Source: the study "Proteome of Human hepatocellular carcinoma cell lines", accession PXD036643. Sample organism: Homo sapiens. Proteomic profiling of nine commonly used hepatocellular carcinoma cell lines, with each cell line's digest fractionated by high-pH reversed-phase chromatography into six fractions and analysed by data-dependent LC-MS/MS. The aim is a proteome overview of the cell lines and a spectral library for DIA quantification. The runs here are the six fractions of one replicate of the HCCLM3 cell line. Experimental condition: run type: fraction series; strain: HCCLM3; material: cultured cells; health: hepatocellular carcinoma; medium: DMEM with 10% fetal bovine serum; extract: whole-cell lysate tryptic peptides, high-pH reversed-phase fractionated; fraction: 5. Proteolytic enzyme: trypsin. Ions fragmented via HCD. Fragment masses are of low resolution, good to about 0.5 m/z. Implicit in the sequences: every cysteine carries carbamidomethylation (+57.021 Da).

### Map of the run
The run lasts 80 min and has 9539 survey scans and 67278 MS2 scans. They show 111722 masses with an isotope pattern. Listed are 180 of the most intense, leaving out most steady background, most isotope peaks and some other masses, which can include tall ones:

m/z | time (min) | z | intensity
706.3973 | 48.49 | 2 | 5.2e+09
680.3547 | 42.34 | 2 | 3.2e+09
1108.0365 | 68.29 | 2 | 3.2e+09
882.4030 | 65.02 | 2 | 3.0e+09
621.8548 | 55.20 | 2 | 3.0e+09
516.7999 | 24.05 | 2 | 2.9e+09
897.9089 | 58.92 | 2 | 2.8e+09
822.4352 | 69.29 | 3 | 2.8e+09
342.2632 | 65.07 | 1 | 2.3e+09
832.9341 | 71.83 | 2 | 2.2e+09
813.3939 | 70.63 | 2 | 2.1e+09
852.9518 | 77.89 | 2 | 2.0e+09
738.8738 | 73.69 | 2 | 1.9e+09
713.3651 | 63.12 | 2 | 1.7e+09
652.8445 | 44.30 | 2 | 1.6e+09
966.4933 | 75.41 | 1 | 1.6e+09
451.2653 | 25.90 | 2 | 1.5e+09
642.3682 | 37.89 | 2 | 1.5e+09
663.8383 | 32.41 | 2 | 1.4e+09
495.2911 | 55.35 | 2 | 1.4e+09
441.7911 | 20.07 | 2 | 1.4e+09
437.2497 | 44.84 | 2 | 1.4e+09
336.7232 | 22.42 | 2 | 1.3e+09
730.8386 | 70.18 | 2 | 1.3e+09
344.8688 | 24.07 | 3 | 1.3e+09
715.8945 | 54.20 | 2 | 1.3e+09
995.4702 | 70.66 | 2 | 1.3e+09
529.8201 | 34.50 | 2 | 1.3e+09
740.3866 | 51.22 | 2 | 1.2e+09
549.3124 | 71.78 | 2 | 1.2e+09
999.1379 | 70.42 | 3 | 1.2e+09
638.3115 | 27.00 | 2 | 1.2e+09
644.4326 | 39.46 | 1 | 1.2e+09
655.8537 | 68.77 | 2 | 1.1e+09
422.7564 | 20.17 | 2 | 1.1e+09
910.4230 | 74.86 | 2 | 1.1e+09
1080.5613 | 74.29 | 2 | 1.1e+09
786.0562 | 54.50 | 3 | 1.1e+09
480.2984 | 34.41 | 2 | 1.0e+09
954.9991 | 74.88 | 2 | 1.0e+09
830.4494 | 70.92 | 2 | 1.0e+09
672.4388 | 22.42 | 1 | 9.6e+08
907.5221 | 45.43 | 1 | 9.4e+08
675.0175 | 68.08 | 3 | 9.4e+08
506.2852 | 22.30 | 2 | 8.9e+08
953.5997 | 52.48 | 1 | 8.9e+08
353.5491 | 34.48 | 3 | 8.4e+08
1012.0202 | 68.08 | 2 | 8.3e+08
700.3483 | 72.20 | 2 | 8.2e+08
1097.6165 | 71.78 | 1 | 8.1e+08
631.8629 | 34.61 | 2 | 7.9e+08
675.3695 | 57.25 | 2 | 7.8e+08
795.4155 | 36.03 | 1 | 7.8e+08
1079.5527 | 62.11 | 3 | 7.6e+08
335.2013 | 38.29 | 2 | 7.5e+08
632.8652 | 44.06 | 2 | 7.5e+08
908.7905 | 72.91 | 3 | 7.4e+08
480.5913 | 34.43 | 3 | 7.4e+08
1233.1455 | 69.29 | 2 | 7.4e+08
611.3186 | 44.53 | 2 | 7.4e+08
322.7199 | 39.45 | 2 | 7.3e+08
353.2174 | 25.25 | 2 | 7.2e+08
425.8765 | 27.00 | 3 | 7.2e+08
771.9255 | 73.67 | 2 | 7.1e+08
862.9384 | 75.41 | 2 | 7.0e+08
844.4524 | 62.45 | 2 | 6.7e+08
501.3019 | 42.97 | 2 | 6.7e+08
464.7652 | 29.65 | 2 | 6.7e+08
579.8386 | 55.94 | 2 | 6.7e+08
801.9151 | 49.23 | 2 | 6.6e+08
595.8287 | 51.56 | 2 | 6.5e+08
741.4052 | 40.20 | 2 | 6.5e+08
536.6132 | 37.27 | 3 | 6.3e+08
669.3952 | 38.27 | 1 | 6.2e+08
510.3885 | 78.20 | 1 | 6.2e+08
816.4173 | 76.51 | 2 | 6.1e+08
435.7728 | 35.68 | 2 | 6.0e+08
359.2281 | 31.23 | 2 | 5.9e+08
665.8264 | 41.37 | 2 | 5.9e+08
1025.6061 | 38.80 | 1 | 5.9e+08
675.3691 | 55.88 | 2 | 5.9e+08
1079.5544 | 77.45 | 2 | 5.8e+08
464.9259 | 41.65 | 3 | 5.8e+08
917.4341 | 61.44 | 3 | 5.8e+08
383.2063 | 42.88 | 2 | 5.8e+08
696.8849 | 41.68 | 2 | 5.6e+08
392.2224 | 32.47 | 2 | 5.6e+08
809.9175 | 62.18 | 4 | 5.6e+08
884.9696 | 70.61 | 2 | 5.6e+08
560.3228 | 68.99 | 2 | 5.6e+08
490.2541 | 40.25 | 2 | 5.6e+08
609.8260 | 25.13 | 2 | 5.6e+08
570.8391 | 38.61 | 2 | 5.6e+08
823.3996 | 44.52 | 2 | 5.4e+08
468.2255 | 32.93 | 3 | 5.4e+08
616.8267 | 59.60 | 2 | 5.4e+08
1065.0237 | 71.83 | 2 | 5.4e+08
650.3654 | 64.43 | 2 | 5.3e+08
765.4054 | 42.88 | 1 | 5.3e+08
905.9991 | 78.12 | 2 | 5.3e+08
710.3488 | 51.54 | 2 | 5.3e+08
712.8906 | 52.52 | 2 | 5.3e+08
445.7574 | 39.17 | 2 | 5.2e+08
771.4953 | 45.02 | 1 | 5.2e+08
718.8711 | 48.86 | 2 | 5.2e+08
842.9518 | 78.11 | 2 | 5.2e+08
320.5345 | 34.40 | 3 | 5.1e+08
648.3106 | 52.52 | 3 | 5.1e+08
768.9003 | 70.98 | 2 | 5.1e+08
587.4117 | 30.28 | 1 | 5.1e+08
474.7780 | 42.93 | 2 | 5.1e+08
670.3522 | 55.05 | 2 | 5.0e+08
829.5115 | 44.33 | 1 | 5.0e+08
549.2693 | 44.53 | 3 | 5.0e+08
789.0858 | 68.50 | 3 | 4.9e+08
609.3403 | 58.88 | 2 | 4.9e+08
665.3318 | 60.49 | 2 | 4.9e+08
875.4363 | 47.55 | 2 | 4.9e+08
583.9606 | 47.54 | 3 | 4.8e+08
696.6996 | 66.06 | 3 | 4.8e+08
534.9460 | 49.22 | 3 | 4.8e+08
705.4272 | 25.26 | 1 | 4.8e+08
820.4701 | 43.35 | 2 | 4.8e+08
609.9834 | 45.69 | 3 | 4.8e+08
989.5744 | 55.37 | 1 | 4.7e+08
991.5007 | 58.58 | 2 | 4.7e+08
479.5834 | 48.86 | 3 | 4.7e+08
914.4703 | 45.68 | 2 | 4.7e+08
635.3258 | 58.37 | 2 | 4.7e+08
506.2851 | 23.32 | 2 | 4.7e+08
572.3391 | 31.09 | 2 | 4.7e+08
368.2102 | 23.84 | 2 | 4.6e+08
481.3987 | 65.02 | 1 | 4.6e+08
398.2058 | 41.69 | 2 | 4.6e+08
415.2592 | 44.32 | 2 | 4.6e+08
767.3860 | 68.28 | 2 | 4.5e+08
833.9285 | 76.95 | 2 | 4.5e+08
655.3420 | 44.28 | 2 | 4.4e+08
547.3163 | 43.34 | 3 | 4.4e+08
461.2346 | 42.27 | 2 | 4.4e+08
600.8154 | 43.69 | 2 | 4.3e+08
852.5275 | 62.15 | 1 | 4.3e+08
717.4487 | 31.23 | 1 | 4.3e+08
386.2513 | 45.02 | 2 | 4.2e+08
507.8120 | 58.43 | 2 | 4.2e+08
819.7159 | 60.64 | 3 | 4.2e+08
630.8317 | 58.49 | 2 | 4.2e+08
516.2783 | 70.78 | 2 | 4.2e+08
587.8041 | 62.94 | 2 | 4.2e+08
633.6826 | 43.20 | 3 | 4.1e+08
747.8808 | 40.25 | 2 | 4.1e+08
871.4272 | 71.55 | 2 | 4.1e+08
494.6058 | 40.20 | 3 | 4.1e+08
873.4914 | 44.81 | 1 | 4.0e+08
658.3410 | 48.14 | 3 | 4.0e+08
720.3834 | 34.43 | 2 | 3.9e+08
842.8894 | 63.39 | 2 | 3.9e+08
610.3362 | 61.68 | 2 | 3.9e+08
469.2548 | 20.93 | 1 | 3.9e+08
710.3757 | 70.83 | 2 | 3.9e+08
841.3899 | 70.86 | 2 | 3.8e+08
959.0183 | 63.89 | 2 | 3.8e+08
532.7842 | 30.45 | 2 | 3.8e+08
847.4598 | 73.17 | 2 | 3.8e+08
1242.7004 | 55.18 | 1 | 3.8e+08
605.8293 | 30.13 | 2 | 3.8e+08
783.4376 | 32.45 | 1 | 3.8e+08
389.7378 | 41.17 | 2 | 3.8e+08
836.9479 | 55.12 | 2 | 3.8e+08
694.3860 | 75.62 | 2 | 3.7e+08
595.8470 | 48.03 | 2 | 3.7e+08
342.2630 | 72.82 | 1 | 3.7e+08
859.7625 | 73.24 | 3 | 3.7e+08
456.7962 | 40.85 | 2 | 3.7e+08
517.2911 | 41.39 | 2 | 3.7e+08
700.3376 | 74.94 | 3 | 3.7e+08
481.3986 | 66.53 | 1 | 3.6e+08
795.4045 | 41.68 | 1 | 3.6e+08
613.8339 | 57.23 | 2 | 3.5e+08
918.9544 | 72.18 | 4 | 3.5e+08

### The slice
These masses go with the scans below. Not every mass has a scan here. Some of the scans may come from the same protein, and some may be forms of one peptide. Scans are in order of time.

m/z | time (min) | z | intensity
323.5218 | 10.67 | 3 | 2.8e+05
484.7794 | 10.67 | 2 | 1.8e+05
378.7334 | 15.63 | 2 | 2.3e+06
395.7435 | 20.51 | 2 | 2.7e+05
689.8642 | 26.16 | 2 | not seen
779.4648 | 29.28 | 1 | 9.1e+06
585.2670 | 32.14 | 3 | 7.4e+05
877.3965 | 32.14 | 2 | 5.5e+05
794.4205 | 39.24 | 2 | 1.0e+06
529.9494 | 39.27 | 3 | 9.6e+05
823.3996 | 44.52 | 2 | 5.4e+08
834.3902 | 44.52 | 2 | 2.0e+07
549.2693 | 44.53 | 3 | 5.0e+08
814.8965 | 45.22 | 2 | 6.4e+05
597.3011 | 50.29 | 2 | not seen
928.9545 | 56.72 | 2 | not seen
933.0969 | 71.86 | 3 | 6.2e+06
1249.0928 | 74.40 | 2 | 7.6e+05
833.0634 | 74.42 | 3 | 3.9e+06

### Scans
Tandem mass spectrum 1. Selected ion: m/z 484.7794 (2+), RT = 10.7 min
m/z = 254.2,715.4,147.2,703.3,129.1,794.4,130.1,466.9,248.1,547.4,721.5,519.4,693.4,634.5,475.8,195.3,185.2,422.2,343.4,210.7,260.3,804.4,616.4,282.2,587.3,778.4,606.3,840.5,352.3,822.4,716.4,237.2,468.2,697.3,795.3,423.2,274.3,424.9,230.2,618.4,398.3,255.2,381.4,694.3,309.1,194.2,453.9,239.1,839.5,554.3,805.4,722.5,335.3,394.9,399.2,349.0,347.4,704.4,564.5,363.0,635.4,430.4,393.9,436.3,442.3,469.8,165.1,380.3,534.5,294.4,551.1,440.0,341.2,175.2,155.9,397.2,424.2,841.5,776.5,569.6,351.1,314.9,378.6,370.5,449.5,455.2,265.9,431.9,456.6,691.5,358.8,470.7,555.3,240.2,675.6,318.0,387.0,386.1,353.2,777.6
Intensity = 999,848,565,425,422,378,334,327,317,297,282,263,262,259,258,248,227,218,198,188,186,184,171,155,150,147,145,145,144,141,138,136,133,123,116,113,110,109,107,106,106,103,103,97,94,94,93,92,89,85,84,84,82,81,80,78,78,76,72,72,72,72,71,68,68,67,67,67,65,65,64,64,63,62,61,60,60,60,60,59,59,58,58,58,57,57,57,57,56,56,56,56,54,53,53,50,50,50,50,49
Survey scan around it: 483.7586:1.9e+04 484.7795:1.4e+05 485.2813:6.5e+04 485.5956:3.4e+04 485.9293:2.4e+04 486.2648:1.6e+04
Candidate peptides:
  PRPPVSSTK (99%)
Fragment matches:
147.2 y1
248.1 y2
335.3 y3
422.2 y4
618.4 y6
715.4 y7
436.3 y8++
254.2 b2
547.4 b5
634.5 b6
721.5 b7
822.4 b8
129.1 y1-H2O
230.2 y2-H2O
237.2 b2-NH3
430.4 b4-H2O
616.4 b6-H2O
703.3 b7-H2O
804.4 b8-H2O
475.8 precursor-H2O++
635.4 b6 13C
716.4 y7 13C
722.5 b7 13C

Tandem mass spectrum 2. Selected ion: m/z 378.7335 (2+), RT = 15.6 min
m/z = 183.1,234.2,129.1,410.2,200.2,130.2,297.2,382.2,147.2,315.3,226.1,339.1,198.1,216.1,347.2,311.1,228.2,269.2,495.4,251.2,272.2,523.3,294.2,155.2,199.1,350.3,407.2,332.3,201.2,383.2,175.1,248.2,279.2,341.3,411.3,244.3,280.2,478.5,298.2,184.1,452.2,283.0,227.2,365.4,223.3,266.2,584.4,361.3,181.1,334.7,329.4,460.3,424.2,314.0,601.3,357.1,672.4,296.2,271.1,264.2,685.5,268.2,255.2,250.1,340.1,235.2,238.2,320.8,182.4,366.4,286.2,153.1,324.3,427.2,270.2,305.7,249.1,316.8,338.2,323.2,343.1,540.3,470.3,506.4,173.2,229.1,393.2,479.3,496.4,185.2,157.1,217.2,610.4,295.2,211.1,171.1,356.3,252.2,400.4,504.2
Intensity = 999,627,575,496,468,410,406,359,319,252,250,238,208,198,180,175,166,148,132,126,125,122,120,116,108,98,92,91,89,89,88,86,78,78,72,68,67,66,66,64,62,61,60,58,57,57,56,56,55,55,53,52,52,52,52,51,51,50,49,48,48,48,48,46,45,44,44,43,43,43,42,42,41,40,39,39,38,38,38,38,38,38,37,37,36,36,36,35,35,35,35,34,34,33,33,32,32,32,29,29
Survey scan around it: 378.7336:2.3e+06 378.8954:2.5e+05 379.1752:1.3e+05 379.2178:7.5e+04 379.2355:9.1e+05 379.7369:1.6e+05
Candidate peptides:
  AQPILSK (95%)
  AQPIISK (5%)
Mass alone cannot separate the I and L versions.
Fragment matches for the leading candidate:
147.2 y1
234.2 y2
347.2 y3
460.3 y4
685.5 y6
200.2 b2
297.2 b3
410.2 b4
523.3 b5
610.4 b6
129.1 y1-H2O
216.1 y2-H2O
183.1 b2-NH3
393.2 b4-NH3
269.2 a3
495.4 a5
411.3 b4 13C

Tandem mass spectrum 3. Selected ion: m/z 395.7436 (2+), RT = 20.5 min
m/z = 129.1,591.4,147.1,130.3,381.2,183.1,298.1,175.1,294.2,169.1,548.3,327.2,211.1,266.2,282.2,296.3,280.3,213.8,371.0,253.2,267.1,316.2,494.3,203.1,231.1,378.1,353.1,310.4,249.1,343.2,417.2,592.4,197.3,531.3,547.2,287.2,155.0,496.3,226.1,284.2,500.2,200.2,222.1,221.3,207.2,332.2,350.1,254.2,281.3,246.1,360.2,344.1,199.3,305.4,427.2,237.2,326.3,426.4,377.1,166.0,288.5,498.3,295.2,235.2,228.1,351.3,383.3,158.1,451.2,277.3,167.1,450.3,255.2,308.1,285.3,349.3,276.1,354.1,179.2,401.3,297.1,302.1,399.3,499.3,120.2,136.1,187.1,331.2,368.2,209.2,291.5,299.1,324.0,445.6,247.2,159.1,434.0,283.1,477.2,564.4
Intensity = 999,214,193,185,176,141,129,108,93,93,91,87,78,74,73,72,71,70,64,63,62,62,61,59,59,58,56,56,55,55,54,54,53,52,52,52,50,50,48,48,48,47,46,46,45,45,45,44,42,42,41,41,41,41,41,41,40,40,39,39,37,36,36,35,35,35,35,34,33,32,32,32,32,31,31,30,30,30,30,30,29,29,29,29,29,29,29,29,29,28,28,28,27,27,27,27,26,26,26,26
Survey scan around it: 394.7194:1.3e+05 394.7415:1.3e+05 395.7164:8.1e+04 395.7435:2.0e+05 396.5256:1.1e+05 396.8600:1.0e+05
Candidate peptides:
  KAPISFK (98%)
Fragment matches:
147.1 y1
294.2 y2
381.2 y3
494.3 y4
591.4 y5
200.2 b2
129.1 y1-H2O
183.1 b2-NH3
592.4 y5 13C

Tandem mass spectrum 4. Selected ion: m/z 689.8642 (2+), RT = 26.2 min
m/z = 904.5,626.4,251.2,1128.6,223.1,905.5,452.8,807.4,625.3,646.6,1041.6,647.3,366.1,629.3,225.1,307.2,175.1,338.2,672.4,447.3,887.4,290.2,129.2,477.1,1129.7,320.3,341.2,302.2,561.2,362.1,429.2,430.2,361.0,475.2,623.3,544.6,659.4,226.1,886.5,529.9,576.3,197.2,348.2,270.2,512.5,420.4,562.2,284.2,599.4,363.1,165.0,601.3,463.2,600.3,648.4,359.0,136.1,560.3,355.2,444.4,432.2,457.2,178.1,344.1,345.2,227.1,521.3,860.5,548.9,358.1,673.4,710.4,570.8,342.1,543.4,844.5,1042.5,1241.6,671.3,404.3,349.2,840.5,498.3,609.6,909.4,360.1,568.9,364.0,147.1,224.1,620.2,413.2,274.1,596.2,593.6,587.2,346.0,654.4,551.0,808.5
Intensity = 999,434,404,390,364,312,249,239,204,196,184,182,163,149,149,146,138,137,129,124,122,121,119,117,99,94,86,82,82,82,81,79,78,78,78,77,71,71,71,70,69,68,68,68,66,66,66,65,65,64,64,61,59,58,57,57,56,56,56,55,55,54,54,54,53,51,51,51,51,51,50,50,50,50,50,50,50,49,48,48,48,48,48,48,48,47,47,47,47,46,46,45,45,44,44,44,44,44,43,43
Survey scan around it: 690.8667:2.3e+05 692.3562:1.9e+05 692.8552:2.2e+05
Candidate peptides:
  HLSHPPSFTTVR (99%)
Fragment matches:
175.1 y1
274.1 y2
623.3 y5
710.4 y6
807.4 y7
404.3 y7++
904.5 y8
1041.6 y9
521.3 y9++
1128.6 y10
1241.6 y11
251.2 b2
338.2 b3
886.5 y8-H2O
887.4 y8-NH3
320.3 b3-H2O
457.2 b4-H2O
223.1 a2
447.3 a4
808.5 y7 13C
905.5 y8 13C
1042.5 y9 13C
1129.7 y10 13C

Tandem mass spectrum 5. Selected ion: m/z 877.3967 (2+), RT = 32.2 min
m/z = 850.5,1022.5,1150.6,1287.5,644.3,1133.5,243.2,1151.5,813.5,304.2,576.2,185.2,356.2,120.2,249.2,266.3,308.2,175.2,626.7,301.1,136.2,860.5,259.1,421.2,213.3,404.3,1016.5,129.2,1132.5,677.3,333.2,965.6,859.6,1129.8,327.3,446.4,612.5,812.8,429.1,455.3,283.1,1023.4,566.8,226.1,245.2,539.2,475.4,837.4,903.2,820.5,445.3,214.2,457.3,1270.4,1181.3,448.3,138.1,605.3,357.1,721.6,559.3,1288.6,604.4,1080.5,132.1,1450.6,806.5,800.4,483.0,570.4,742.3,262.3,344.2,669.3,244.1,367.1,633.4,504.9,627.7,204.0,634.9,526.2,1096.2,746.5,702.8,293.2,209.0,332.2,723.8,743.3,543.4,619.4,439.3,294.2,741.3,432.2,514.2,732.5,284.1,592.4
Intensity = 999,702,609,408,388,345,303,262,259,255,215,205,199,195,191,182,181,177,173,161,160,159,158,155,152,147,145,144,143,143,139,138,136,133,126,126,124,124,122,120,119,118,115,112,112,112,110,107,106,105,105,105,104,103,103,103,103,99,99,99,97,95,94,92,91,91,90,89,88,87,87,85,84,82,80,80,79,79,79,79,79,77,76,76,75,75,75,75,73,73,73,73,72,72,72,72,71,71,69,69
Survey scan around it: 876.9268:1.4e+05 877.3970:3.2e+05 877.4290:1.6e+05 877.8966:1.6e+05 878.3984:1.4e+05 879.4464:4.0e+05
Candidate peptides:
  GVFYHQGQCCIAASR (99%)
Fragment matches:
175.2 y1
262.3 y2
333.2 y3
404.3 y4
677.3 y6
837.4 y7
965.6 y8
1022.5 y9
1150.6 y10
1287.5 y11
644.3 y11++
1450.6 y12
304.2 b3
604.4 b5
732.5 b6
619.4 b10++
245.2 y2-NH3
1132.5 y10-H2O
129.2 a2
439.3 a4
120.2 immonium F
136.2 immonium Y
1023.4 y9 13C
1151.5 y10 13C
1288.6 y11 13C

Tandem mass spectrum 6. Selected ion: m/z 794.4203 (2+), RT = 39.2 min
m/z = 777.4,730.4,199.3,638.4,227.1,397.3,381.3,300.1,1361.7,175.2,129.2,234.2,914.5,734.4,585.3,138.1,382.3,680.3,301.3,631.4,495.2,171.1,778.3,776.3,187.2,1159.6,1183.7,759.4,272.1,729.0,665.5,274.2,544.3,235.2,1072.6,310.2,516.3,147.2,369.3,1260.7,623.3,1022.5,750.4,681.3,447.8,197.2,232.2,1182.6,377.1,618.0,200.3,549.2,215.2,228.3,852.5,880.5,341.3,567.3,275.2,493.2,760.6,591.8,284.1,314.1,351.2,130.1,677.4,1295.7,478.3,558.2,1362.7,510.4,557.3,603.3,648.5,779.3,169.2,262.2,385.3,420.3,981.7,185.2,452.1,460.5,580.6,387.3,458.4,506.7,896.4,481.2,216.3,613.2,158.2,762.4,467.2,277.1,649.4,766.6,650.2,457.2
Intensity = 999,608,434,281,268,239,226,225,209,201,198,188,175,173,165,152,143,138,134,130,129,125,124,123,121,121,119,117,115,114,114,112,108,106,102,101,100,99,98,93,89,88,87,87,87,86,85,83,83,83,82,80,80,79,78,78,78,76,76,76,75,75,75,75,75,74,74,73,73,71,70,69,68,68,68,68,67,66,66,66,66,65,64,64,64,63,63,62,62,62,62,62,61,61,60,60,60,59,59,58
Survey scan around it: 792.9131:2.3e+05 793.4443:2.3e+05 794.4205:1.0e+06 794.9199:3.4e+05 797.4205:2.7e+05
Candidate peptides:
  ILTTSSAHPGLEFSK (99%)
Fragment matches:
147.2 y1
234.2 y2
381.3 y3
510.4 y4
623.3 y5
680.3 y6
777.4 y7
914.5 y8
1072.6 y10
1159.6 y11
1260.7 y12
1361.7 y13
227.1 b2
516.3 b5
603.3 b6
129.2 y1-H2O
310.2 b3-H2O
585.3 b6-H2O
199.3 a2
880.5 a9
778.3 y7 13C
1362.7 y13 13C

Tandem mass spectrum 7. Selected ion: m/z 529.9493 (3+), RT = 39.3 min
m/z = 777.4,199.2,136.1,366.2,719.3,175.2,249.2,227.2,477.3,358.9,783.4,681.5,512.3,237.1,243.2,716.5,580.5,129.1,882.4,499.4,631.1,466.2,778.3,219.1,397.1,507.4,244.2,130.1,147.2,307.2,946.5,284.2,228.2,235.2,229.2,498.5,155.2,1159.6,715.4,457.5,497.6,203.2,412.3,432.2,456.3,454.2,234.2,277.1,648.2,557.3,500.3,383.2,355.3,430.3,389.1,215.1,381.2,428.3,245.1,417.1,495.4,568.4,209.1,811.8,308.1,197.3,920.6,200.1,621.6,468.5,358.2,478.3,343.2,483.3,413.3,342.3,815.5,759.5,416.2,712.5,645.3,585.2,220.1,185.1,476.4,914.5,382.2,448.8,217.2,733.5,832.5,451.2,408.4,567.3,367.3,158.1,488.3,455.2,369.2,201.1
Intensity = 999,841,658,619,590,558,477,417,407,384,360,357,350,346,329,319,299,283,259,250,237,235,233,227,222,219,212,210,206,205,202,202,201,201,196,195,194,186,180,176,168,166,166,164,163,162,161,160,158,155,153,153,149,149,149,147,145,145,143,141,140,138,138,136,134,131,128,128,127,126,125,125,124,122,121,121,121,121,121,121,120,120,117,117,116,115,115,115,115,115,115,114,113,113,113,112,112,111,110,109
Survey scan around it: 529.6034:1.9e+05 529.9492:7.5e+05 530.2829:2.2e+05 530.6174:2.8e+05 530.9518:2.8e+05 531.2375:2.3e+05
Same neutral mass as scan 6, in a different charge state and at about the same time. Shared peaks include that scan's b2, y1, y2, y3, y7, y8 and y11.
Candidate peptides:
  ILTTSSAHPGLEFSK (99%)
Fragment matches:
147.2 y1
234.2 y2
381.2 y3
777.4 y7
389.1 y7++
914.5 y8
1159.6 y11
580.5 y11++
631.1 y12++
681.5 y13++
227.2 b2
483.3 b10++
129.1 y1-H2O
199.2 a2
778.3 y7 13C

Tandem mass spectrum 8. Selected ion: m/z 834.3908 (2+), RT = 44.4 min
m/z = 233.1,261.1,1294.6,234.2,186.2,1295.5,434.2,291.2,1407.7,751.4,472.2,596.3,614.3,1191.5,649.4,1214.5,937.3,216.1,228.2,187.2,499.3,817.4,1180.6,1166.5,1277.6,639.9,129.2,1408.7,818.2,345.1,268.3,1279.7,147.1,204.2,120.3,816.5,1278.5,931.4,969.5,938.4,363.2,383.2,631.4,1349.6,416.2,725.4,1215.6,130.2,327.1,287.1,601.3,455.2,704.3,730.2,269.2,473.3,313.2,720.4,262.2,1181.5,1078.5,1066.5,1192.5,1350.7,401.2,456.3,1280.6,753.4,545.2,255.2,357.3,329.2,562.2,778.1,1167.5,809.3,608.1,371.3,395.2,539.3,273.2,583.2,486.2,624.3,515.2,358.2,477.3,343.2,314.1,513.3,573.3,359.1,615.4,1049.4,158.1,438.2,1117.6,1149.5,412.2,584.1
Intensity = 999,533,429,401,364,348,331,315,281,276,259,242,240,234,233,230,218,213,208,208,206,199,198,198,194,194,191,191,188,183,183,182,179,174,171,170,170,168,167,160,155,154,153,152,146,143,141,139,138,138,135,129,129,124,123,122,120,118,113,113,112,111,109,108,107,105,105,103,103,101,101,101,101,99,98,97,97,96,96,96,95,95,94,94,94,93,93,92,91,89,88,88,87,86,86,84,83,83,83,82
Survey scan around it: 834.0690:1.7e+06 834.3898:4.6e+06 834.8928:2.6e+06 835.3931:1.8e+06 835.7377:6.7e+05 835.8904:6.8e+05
Candidate peptides:
  IFINNEWHDSVSGK with a sodium ion in place of a proton (+21.982 Da); the site is not settled (90%)
Fragment matches:
147.1 y1
204.2 y2
291.2 y3
477.3 y5
614.3 y6
751.4 y7
937.3 y8
1066.5 y9
1180.6 y10
1294.6 y11
1407.7 y12
704.3 y12++
778.1 y13++
261.1 b2
1191.5 b9
186.2 y2-H2O
273.2 y3-H2O
1049.4 y9-NH3
233.1 a2
120.3 immonium F
615.4 y6 13C
938.4 y8 13C
1181.5 y10 13C
1192.5 b9 13C
1295.5 y11 13C
1408.7 y12 13C

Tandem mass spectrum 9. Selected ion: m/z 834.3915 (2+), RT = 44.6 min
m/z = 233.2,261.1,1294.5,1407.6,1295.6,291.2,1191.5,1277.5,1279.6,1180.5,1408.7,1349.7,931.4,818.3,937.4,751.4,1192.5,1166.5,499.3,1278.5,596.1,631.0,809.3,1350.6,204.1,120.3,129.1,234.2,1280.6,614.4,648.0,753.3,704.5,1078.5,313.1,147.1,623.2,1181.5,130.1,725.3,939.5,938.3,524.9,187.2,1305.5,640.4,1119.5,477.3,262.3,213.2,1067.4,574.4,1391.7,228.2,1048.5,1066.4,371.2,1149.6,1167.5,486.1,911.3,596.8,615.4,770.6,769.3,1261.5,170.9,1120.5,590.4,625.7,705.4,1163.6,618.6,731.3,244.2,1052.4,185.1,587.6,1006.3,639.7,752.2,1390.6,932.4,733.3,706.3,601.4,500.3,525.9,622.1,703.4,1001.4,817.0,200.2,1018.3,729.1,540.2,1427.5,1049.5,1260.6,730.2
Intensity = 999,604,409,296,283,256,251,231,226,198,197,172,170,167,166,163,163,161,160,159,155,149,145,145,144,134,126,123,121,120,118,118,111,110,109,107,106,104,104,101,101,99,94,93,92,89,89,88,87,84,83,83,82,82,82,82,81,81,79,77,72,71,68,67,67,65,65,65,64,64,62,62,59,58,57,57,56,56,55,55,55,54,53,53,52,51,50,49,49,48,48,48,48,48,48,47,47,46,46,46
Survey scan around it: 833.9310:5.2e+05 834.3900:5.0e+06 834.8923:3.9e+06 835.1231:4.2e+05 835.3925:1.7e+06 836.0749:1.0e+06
The same precursor as scan 8 and at about the same time. Recurring here: that scan's y6, y7, y8, y9, y10, y11, y12 and y12++.
Candidate peptides:
  IFINNEWHDSVSGK, carrying a sodium ion in place of a proton (+21.982 Da) at an undetermined site (90%)
Fragment matches:
147.1 y1
204.1 y2
291.2 y3
477.3 y5
614.4 y6
751.4 y7
937.4 y8
1066.4 y9
1180.5 y10
1294.5 y11
648.0 y11++
1407.6 y12
704.5 y12++
261.1 b2
731.3 b6
1191.5 b9
129.1 y1-H2O
733.3 y7-H2O
1277.5 y11-NH3
1390.6 y12-NH3
1260.6 b10-H2O
1261.5 b10-NH3
233.2 a2
574.4 a5
703.4 a6
752.2 y7 13C
938.3 y8 13C
1181.5 y10 13C
1192.5 b9 13C
1295.6 y11 13C
1408.7 y12 13C

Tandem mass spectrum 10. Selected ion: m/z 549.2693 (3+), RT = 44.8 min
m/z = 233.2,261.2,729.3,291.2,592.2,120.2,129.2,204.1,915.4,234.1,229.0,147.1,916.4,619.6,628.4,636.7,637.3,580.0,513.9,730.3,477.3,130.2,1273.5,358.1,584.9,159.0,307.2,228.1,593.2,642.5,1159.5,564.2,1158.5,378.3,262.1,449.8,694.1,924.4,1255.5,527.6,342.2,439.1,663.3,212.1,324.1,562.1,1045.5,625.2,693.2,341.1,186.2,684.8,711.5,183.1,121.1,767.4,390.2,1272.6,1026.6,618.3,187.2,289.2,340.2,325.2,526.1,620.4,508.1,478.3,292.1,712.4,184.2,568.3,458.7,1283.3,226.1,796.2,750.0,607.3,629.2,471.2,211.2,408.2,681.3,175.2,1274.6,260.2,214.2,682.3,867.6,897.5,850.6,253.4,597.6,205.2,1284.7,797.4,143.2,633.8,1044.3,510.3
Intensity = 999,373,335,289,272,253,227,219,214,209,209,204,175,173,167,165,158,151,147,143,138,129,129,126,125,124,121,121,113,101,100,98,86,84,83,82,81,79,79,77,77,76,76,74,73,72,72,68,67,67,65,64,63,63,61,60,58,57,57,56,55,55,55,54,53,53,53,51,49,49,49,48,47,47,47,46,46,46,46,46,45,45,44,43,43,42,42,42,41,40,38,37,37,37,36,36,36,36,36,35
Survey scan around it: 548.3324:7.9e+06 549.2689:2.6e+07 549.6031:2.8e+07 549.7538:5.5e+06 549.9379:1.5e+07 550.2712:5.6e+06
Against scan 8, the neutral mass is about 21.98 Da lighter. Shared peaks include that scan's b2, y1, y2, y3 and y5. Shifted by that mass: that scan's y6 to 592.2, y7 to 729.3, y8 to 915.4, y10 to 1158.5, y11 to 1272.6.
Candidate peptides:
  IFINNEWHDSVSGK (99%)
Fragment matches:
147.1 y1
204.1 y2
291.2 y3
390.2 y4
477.3 y5
592.2 y6
729.3 y7
915.4 y8
1158.5 y10
580.0 y10++
1272.6 y11
636.7 y11++
261.2 b2
129.2 y1-H2O
513.9 y9-H2O++
233.2 a2
120.2 immonium F
159.0 immonium W
478.3 y5 13C
593.2 y6 13C
730.3 y7 13C

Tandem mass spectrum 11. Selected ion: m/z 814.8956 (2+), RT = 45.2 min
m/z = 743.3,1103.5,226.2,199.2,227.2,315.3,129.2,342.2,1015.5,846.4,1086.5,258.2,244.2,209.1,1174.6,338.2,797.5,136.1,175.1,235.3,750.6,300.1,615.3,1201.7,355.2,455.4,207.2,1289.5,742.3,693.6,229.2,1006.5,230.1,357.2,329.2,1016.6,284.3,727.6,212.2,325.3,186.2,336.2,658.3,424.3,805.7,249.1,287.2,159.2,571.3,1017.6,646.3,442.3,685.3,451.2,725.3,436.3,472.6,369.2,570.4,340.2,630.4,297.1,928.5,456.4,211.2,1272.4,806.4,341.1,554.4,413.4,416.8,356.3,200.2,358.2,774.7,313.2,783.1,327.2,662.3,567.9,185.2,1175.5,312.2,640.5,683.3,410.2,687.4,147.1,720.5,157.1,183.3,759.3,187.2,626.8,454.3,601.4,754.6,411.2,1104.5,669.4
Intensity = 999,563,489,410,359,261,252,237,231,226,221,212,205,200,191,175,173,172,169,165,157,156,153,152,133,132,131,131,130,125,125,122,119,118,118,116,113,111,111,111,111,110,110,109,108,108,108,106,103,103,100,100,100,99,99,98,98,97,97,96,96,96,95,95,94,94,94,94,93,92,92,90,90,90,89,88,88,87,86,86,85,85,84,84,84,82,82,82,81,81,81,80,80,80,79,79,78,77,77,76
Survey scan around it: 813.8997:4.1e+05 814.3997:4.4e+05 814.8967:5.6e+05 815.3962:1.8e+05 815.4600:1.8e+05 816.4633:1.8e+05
Candidate peptides:
  ILLDAPCSGMGQRPN (99%)
Fragment matches:
571.3 y5
759.3 y7
846.4 y8
1006.5 y9
1103.5 y10
1174.6 y11
1289.5 y12
340.2 b3
455.4 b4
212.2 y2-H2O
369.2 y3-NH3
685.3 y6-NH3
209.1 b2-H2O
199.2 a2
312.2 a3
1104.5 y10 13C
1175.5 y11 13C

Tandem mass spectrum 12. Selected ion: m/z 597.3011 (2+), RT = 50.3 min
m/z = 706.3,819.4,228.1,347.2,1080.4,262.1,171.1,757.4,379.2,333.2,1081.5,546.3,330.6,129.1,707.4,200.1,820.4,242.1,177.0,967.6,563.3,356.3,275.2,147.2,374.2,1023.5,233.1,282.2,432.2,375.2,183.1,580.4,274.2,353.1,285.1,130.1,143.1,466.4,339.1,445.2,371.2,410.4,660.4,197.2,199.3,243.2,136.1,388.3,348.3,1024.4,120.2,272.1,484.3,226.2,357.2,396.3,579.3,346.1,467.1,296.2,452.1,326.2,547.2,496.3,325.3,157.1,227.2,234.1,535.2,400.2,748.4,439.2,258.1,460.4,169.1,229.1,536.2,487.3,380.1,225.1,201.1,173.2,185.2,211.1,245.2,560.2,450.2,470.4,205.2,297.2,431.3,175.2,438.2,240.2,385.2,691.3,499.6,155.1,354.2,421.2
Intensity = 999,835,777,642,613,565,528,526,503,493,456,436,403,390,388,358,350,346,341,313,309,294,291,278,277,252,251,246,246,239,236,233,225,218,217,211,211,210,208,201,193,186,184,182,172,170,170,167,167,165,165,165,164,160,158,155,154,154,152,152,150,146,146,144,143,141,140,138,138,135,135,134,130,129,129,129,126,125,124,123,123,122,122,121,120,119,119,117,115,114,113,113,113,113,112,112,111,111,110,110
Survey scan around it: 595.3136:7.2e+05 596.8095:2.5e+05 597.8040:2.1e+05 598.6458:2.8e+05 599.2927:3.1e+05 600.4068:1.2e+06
Candidate peptides:
  LGGFLCNVADK (99%)
Fragment matches:
147.2 y1
262.1 y2
333.2 y3
432.2 y4
546.3 y5
706.3 y6
819.4 y7
410.4 y7++
1023.5 y9
1080.4 y10
171.1 b2
228.1 b3
375.2 b4
129.1 y1-H2O
143.1 a2
200.1 a3
347.2 a4
547.2 y5 13C
707.4 y6 13C
820.4 y7 13C
1024.4 y9 13C
1081.5 y10 13C

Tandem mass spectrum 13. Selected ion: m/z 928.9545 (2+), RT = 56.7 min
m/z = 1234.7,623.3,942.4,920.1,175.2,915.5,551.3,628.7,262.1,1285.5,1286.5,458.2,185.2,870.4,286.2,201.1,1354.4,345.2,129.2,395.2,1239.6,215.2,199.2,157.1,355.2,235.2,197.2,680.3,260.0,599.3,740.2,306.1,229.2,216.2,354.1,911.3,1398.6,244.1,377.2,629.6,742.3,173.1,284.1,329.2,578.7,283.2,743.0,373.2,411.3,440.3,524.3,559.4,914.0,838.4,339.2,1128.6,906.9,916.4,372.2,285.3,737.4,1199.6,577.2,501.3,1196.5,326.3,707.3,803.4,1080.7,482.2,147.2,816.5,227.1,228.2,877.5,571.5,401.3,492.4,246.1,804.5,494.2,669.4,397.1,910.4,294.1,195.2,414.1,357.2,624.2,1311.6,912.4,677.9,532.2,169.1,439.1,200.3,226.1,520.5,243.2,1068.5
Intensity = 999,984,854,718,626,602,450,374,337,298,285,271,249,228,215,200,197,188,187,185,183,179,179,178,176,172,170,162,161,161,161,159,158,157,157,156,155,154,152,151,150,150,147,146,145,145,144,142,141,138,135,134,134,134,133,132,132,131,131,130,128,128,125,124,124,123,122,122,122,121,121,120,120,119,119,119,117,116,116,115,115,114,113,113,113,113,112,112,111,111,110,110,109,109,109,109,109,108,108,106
Candidate peptides:
  IATSLDGFDVASVQQQR plus a sodium ion in place of a proton (+21.982 Da), site not determined (90%)
Fragment matches:
175.2 y1
559.4 y4
816.5 y7
915.5 y8
1234.7 y11
185.2 b2
286.2 b3
373.2 b4
623.3 b6
680.3 b7
942.4 b9
1199.6 b12
355.2 b4-H2O
345.2 a4
157.1 y1-H2O or a2
920.1 precursor-H2O++
624.2 b6 13C
916.4 y8 13C

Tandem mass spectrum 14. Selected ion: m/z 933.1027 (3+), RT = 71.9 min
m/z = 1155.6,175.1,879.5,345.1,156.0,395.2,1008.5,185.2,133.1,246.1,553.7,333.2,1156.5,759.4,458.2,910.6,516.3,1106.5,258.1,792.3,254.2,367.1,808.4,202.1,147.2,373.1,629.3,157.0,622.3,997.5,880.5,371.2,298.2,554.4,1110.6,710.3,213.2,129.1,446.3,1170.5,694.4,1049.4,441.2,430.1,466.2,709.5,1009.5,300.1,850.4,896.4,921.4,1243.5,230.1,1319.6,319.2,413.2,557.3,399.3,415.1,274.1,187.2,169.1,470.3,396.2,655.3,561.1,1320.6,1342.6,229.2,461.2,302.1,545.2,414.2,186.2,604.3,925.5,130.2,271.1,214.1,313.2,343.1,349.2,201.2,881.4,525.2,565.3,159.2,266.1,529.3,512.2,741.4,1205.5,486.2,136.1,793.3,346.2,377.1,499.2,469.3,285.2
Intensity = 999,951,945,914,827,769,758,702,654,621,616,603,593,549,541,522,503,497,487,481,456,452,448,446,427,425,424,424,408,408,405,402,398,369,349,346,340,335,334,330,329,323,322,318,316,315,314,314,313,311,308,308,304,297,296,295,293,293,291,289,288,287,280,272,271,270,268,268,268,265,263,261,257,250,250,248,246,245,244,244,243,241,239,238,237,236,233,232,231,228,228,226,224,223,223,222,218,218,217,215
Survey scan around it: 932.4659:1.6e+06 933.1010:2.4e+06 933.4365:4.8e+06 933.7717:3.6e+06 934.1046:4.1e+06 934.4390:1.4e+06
Candidate peptides:
  SPCIVLADADLDNAVEFAHHGVFYH (99%)
Fragment matches:
156.0 y1
319.2 y2
466.2 y3
565.3 y4
622.3 y5
759.4 y6
896.4 y7
1243.5 y10
1342.6 y11
710.3 y19+++
1170.5 y21++
185.2 b2
345.1 b3
458.2 b4
557.3 b5
741.4 b7
1155.6 b11
604.3 y5-H2O
529.3 a5
136.1 immonium Y
1156.5 b11 13C

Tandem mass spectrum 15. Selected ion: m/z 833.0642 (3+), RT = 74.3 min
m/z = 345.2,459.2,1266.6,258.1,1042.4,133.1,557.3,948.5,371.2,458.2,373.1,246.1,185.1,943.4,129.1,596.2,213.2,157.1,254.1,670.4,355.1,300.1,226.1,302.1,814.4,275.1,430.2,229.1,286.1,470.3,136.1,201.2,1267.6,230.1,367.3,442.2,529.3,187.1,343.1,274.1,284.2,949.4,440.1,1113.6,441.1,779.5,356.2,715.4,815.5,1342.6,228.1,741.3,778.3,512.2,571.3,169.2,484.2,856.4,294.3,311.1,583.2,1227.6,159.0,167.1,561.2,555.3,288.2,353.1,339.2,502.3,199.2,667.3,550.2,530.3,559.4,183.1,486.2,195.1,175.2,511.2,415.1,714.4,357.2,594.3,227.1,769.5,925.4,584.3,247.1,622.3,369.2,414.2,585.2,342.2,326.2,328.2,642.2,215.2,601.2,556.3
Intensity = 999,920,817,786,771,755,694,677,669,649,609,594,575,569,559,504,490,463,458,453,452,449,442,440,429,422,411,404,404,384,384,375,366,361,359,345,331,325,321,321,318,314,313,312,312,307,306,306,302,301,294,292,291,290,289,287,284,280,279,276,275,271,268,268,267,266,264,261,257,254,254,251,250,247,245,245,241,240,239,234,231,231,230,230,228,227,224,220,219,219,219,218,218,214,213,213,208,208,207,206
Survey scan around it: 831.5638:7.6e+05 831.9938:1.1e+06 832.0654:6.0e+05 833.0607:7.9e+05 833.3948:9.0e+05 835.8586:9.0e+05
Against scan 14, this peptide measures about 300.12 Da lighter. The peaks in common include that scan's b2, b3, b4, b5 and b7. Moved by the same mass: scan 14's y6 to 459.2 (y4 here), y7 to 596.2 (y5 here), y10 to 943.4 (y8 here).
Candidate peptides:
  SPCIVLADADLDNAVEFAHHGVF (99%)
Fragment matches:
459.2 y4
596.2 y5
667.3 y6
814.4 y7
943.4 y8
1113.6 y10
1227.6 y11
1342.6 y12
486.2 y13+++
185.1 b2
345.2 b3
458.2 b4
557.3 b5
670.4 b6
741.3 b7
856.4 b8
925.4 y8-H2O
167.1 b2-H2O
440.1 b4-H2O
157.1 a2
778.3 b22+++ or b15++
1042.4 y9 or b10

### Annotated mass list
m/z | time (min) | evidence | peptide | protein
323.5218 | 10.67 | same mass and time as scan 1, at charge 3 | PRPPVSSTK | NCBP3
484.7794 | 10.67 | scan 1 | PRPPVSSTK | NCBP3
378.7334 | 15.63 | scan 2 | AQPILSK | PLIN3 (or a close relative)
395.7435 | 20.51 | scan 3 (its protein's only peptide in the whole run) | KAPISFK | RLF (rests on one peptide)
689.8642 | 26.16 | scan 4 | HLSHPPSFTTVR | NSUN6
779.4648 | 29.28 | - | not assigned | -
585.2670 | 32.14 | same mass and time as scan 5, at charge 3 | GVFYHQGQCCIAASR | ALDH1A1
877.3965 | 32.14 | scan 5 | GVFYHQGQCCIAASR | ALDH1A1
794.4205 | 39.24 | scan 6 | ILTTSSAHPGLEFSK | FASTKD5
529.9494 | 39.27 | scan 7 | ILTTSSAHPGLEFSK | FASTKD5
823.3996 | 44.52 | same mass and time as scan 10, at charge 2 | IFINNEWHDSVSGK | ALDH1A1
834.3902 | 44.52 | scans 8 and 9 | IFINNEWHDSVSGK and a sodium ion in place of a proton (+21.982 Da), position not fixed by the fragments | ALDH1A1
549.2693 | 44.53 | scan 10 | IFINNEWHDSVSGK | ALDH1A1
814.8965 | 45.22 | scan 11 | ILLDAPCSGMGQRPN | NSUN6
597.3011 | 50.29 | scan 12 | LGGFLCNVADK | FASTKD5
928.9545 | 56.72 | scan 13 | IATSLDGFDVASVQQQR plus a sodium ion in place of a proton (+21.982 Da), site not determined | PLIN3
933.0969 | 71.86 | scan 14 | SPCIVLADADLDNAVEFAHHGVFYH | ALDH1A1
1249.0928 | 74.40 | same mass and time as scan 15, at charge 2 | SPCIVLADADLDNAVEFAHHGVF | ALDH1A1
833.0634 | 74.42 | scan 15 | SPCIVLADADLDNAVEFAHHGVF | ALDH1A1

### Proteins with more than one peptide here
- Scans 2 and 13: 2 peptides of Perilipin-3 (PLIN3, O60664). These scans cover residues 78-84 and 214-230 of its 434 residues. 1 of the peptides could also come from a close relative.
- Scans 4 and 11: 2 peptides of tRNA (cytosine(72)-C(5))-methyltransferase NSUN6 (NSUN6, Q8TEA1). These scans cover residues 45-56 and 320-334 of its 469 residues.
- Scans 5, 8, 9, 10, 14 and 15: 4 peptides of Aldehyde dehydrogenase 1A1 (ALDH1A1, P00352). These scans cover residues 23-36 and 274-308 of its 501 residues.
- Scans 6, 7 and 12: 2 peptides of FAST kinase domain-containing protein 5, mitochondrial (FASTKD5, Q7L8L6). These scans cover residues 68-82 and 665-675 of its 764 residues.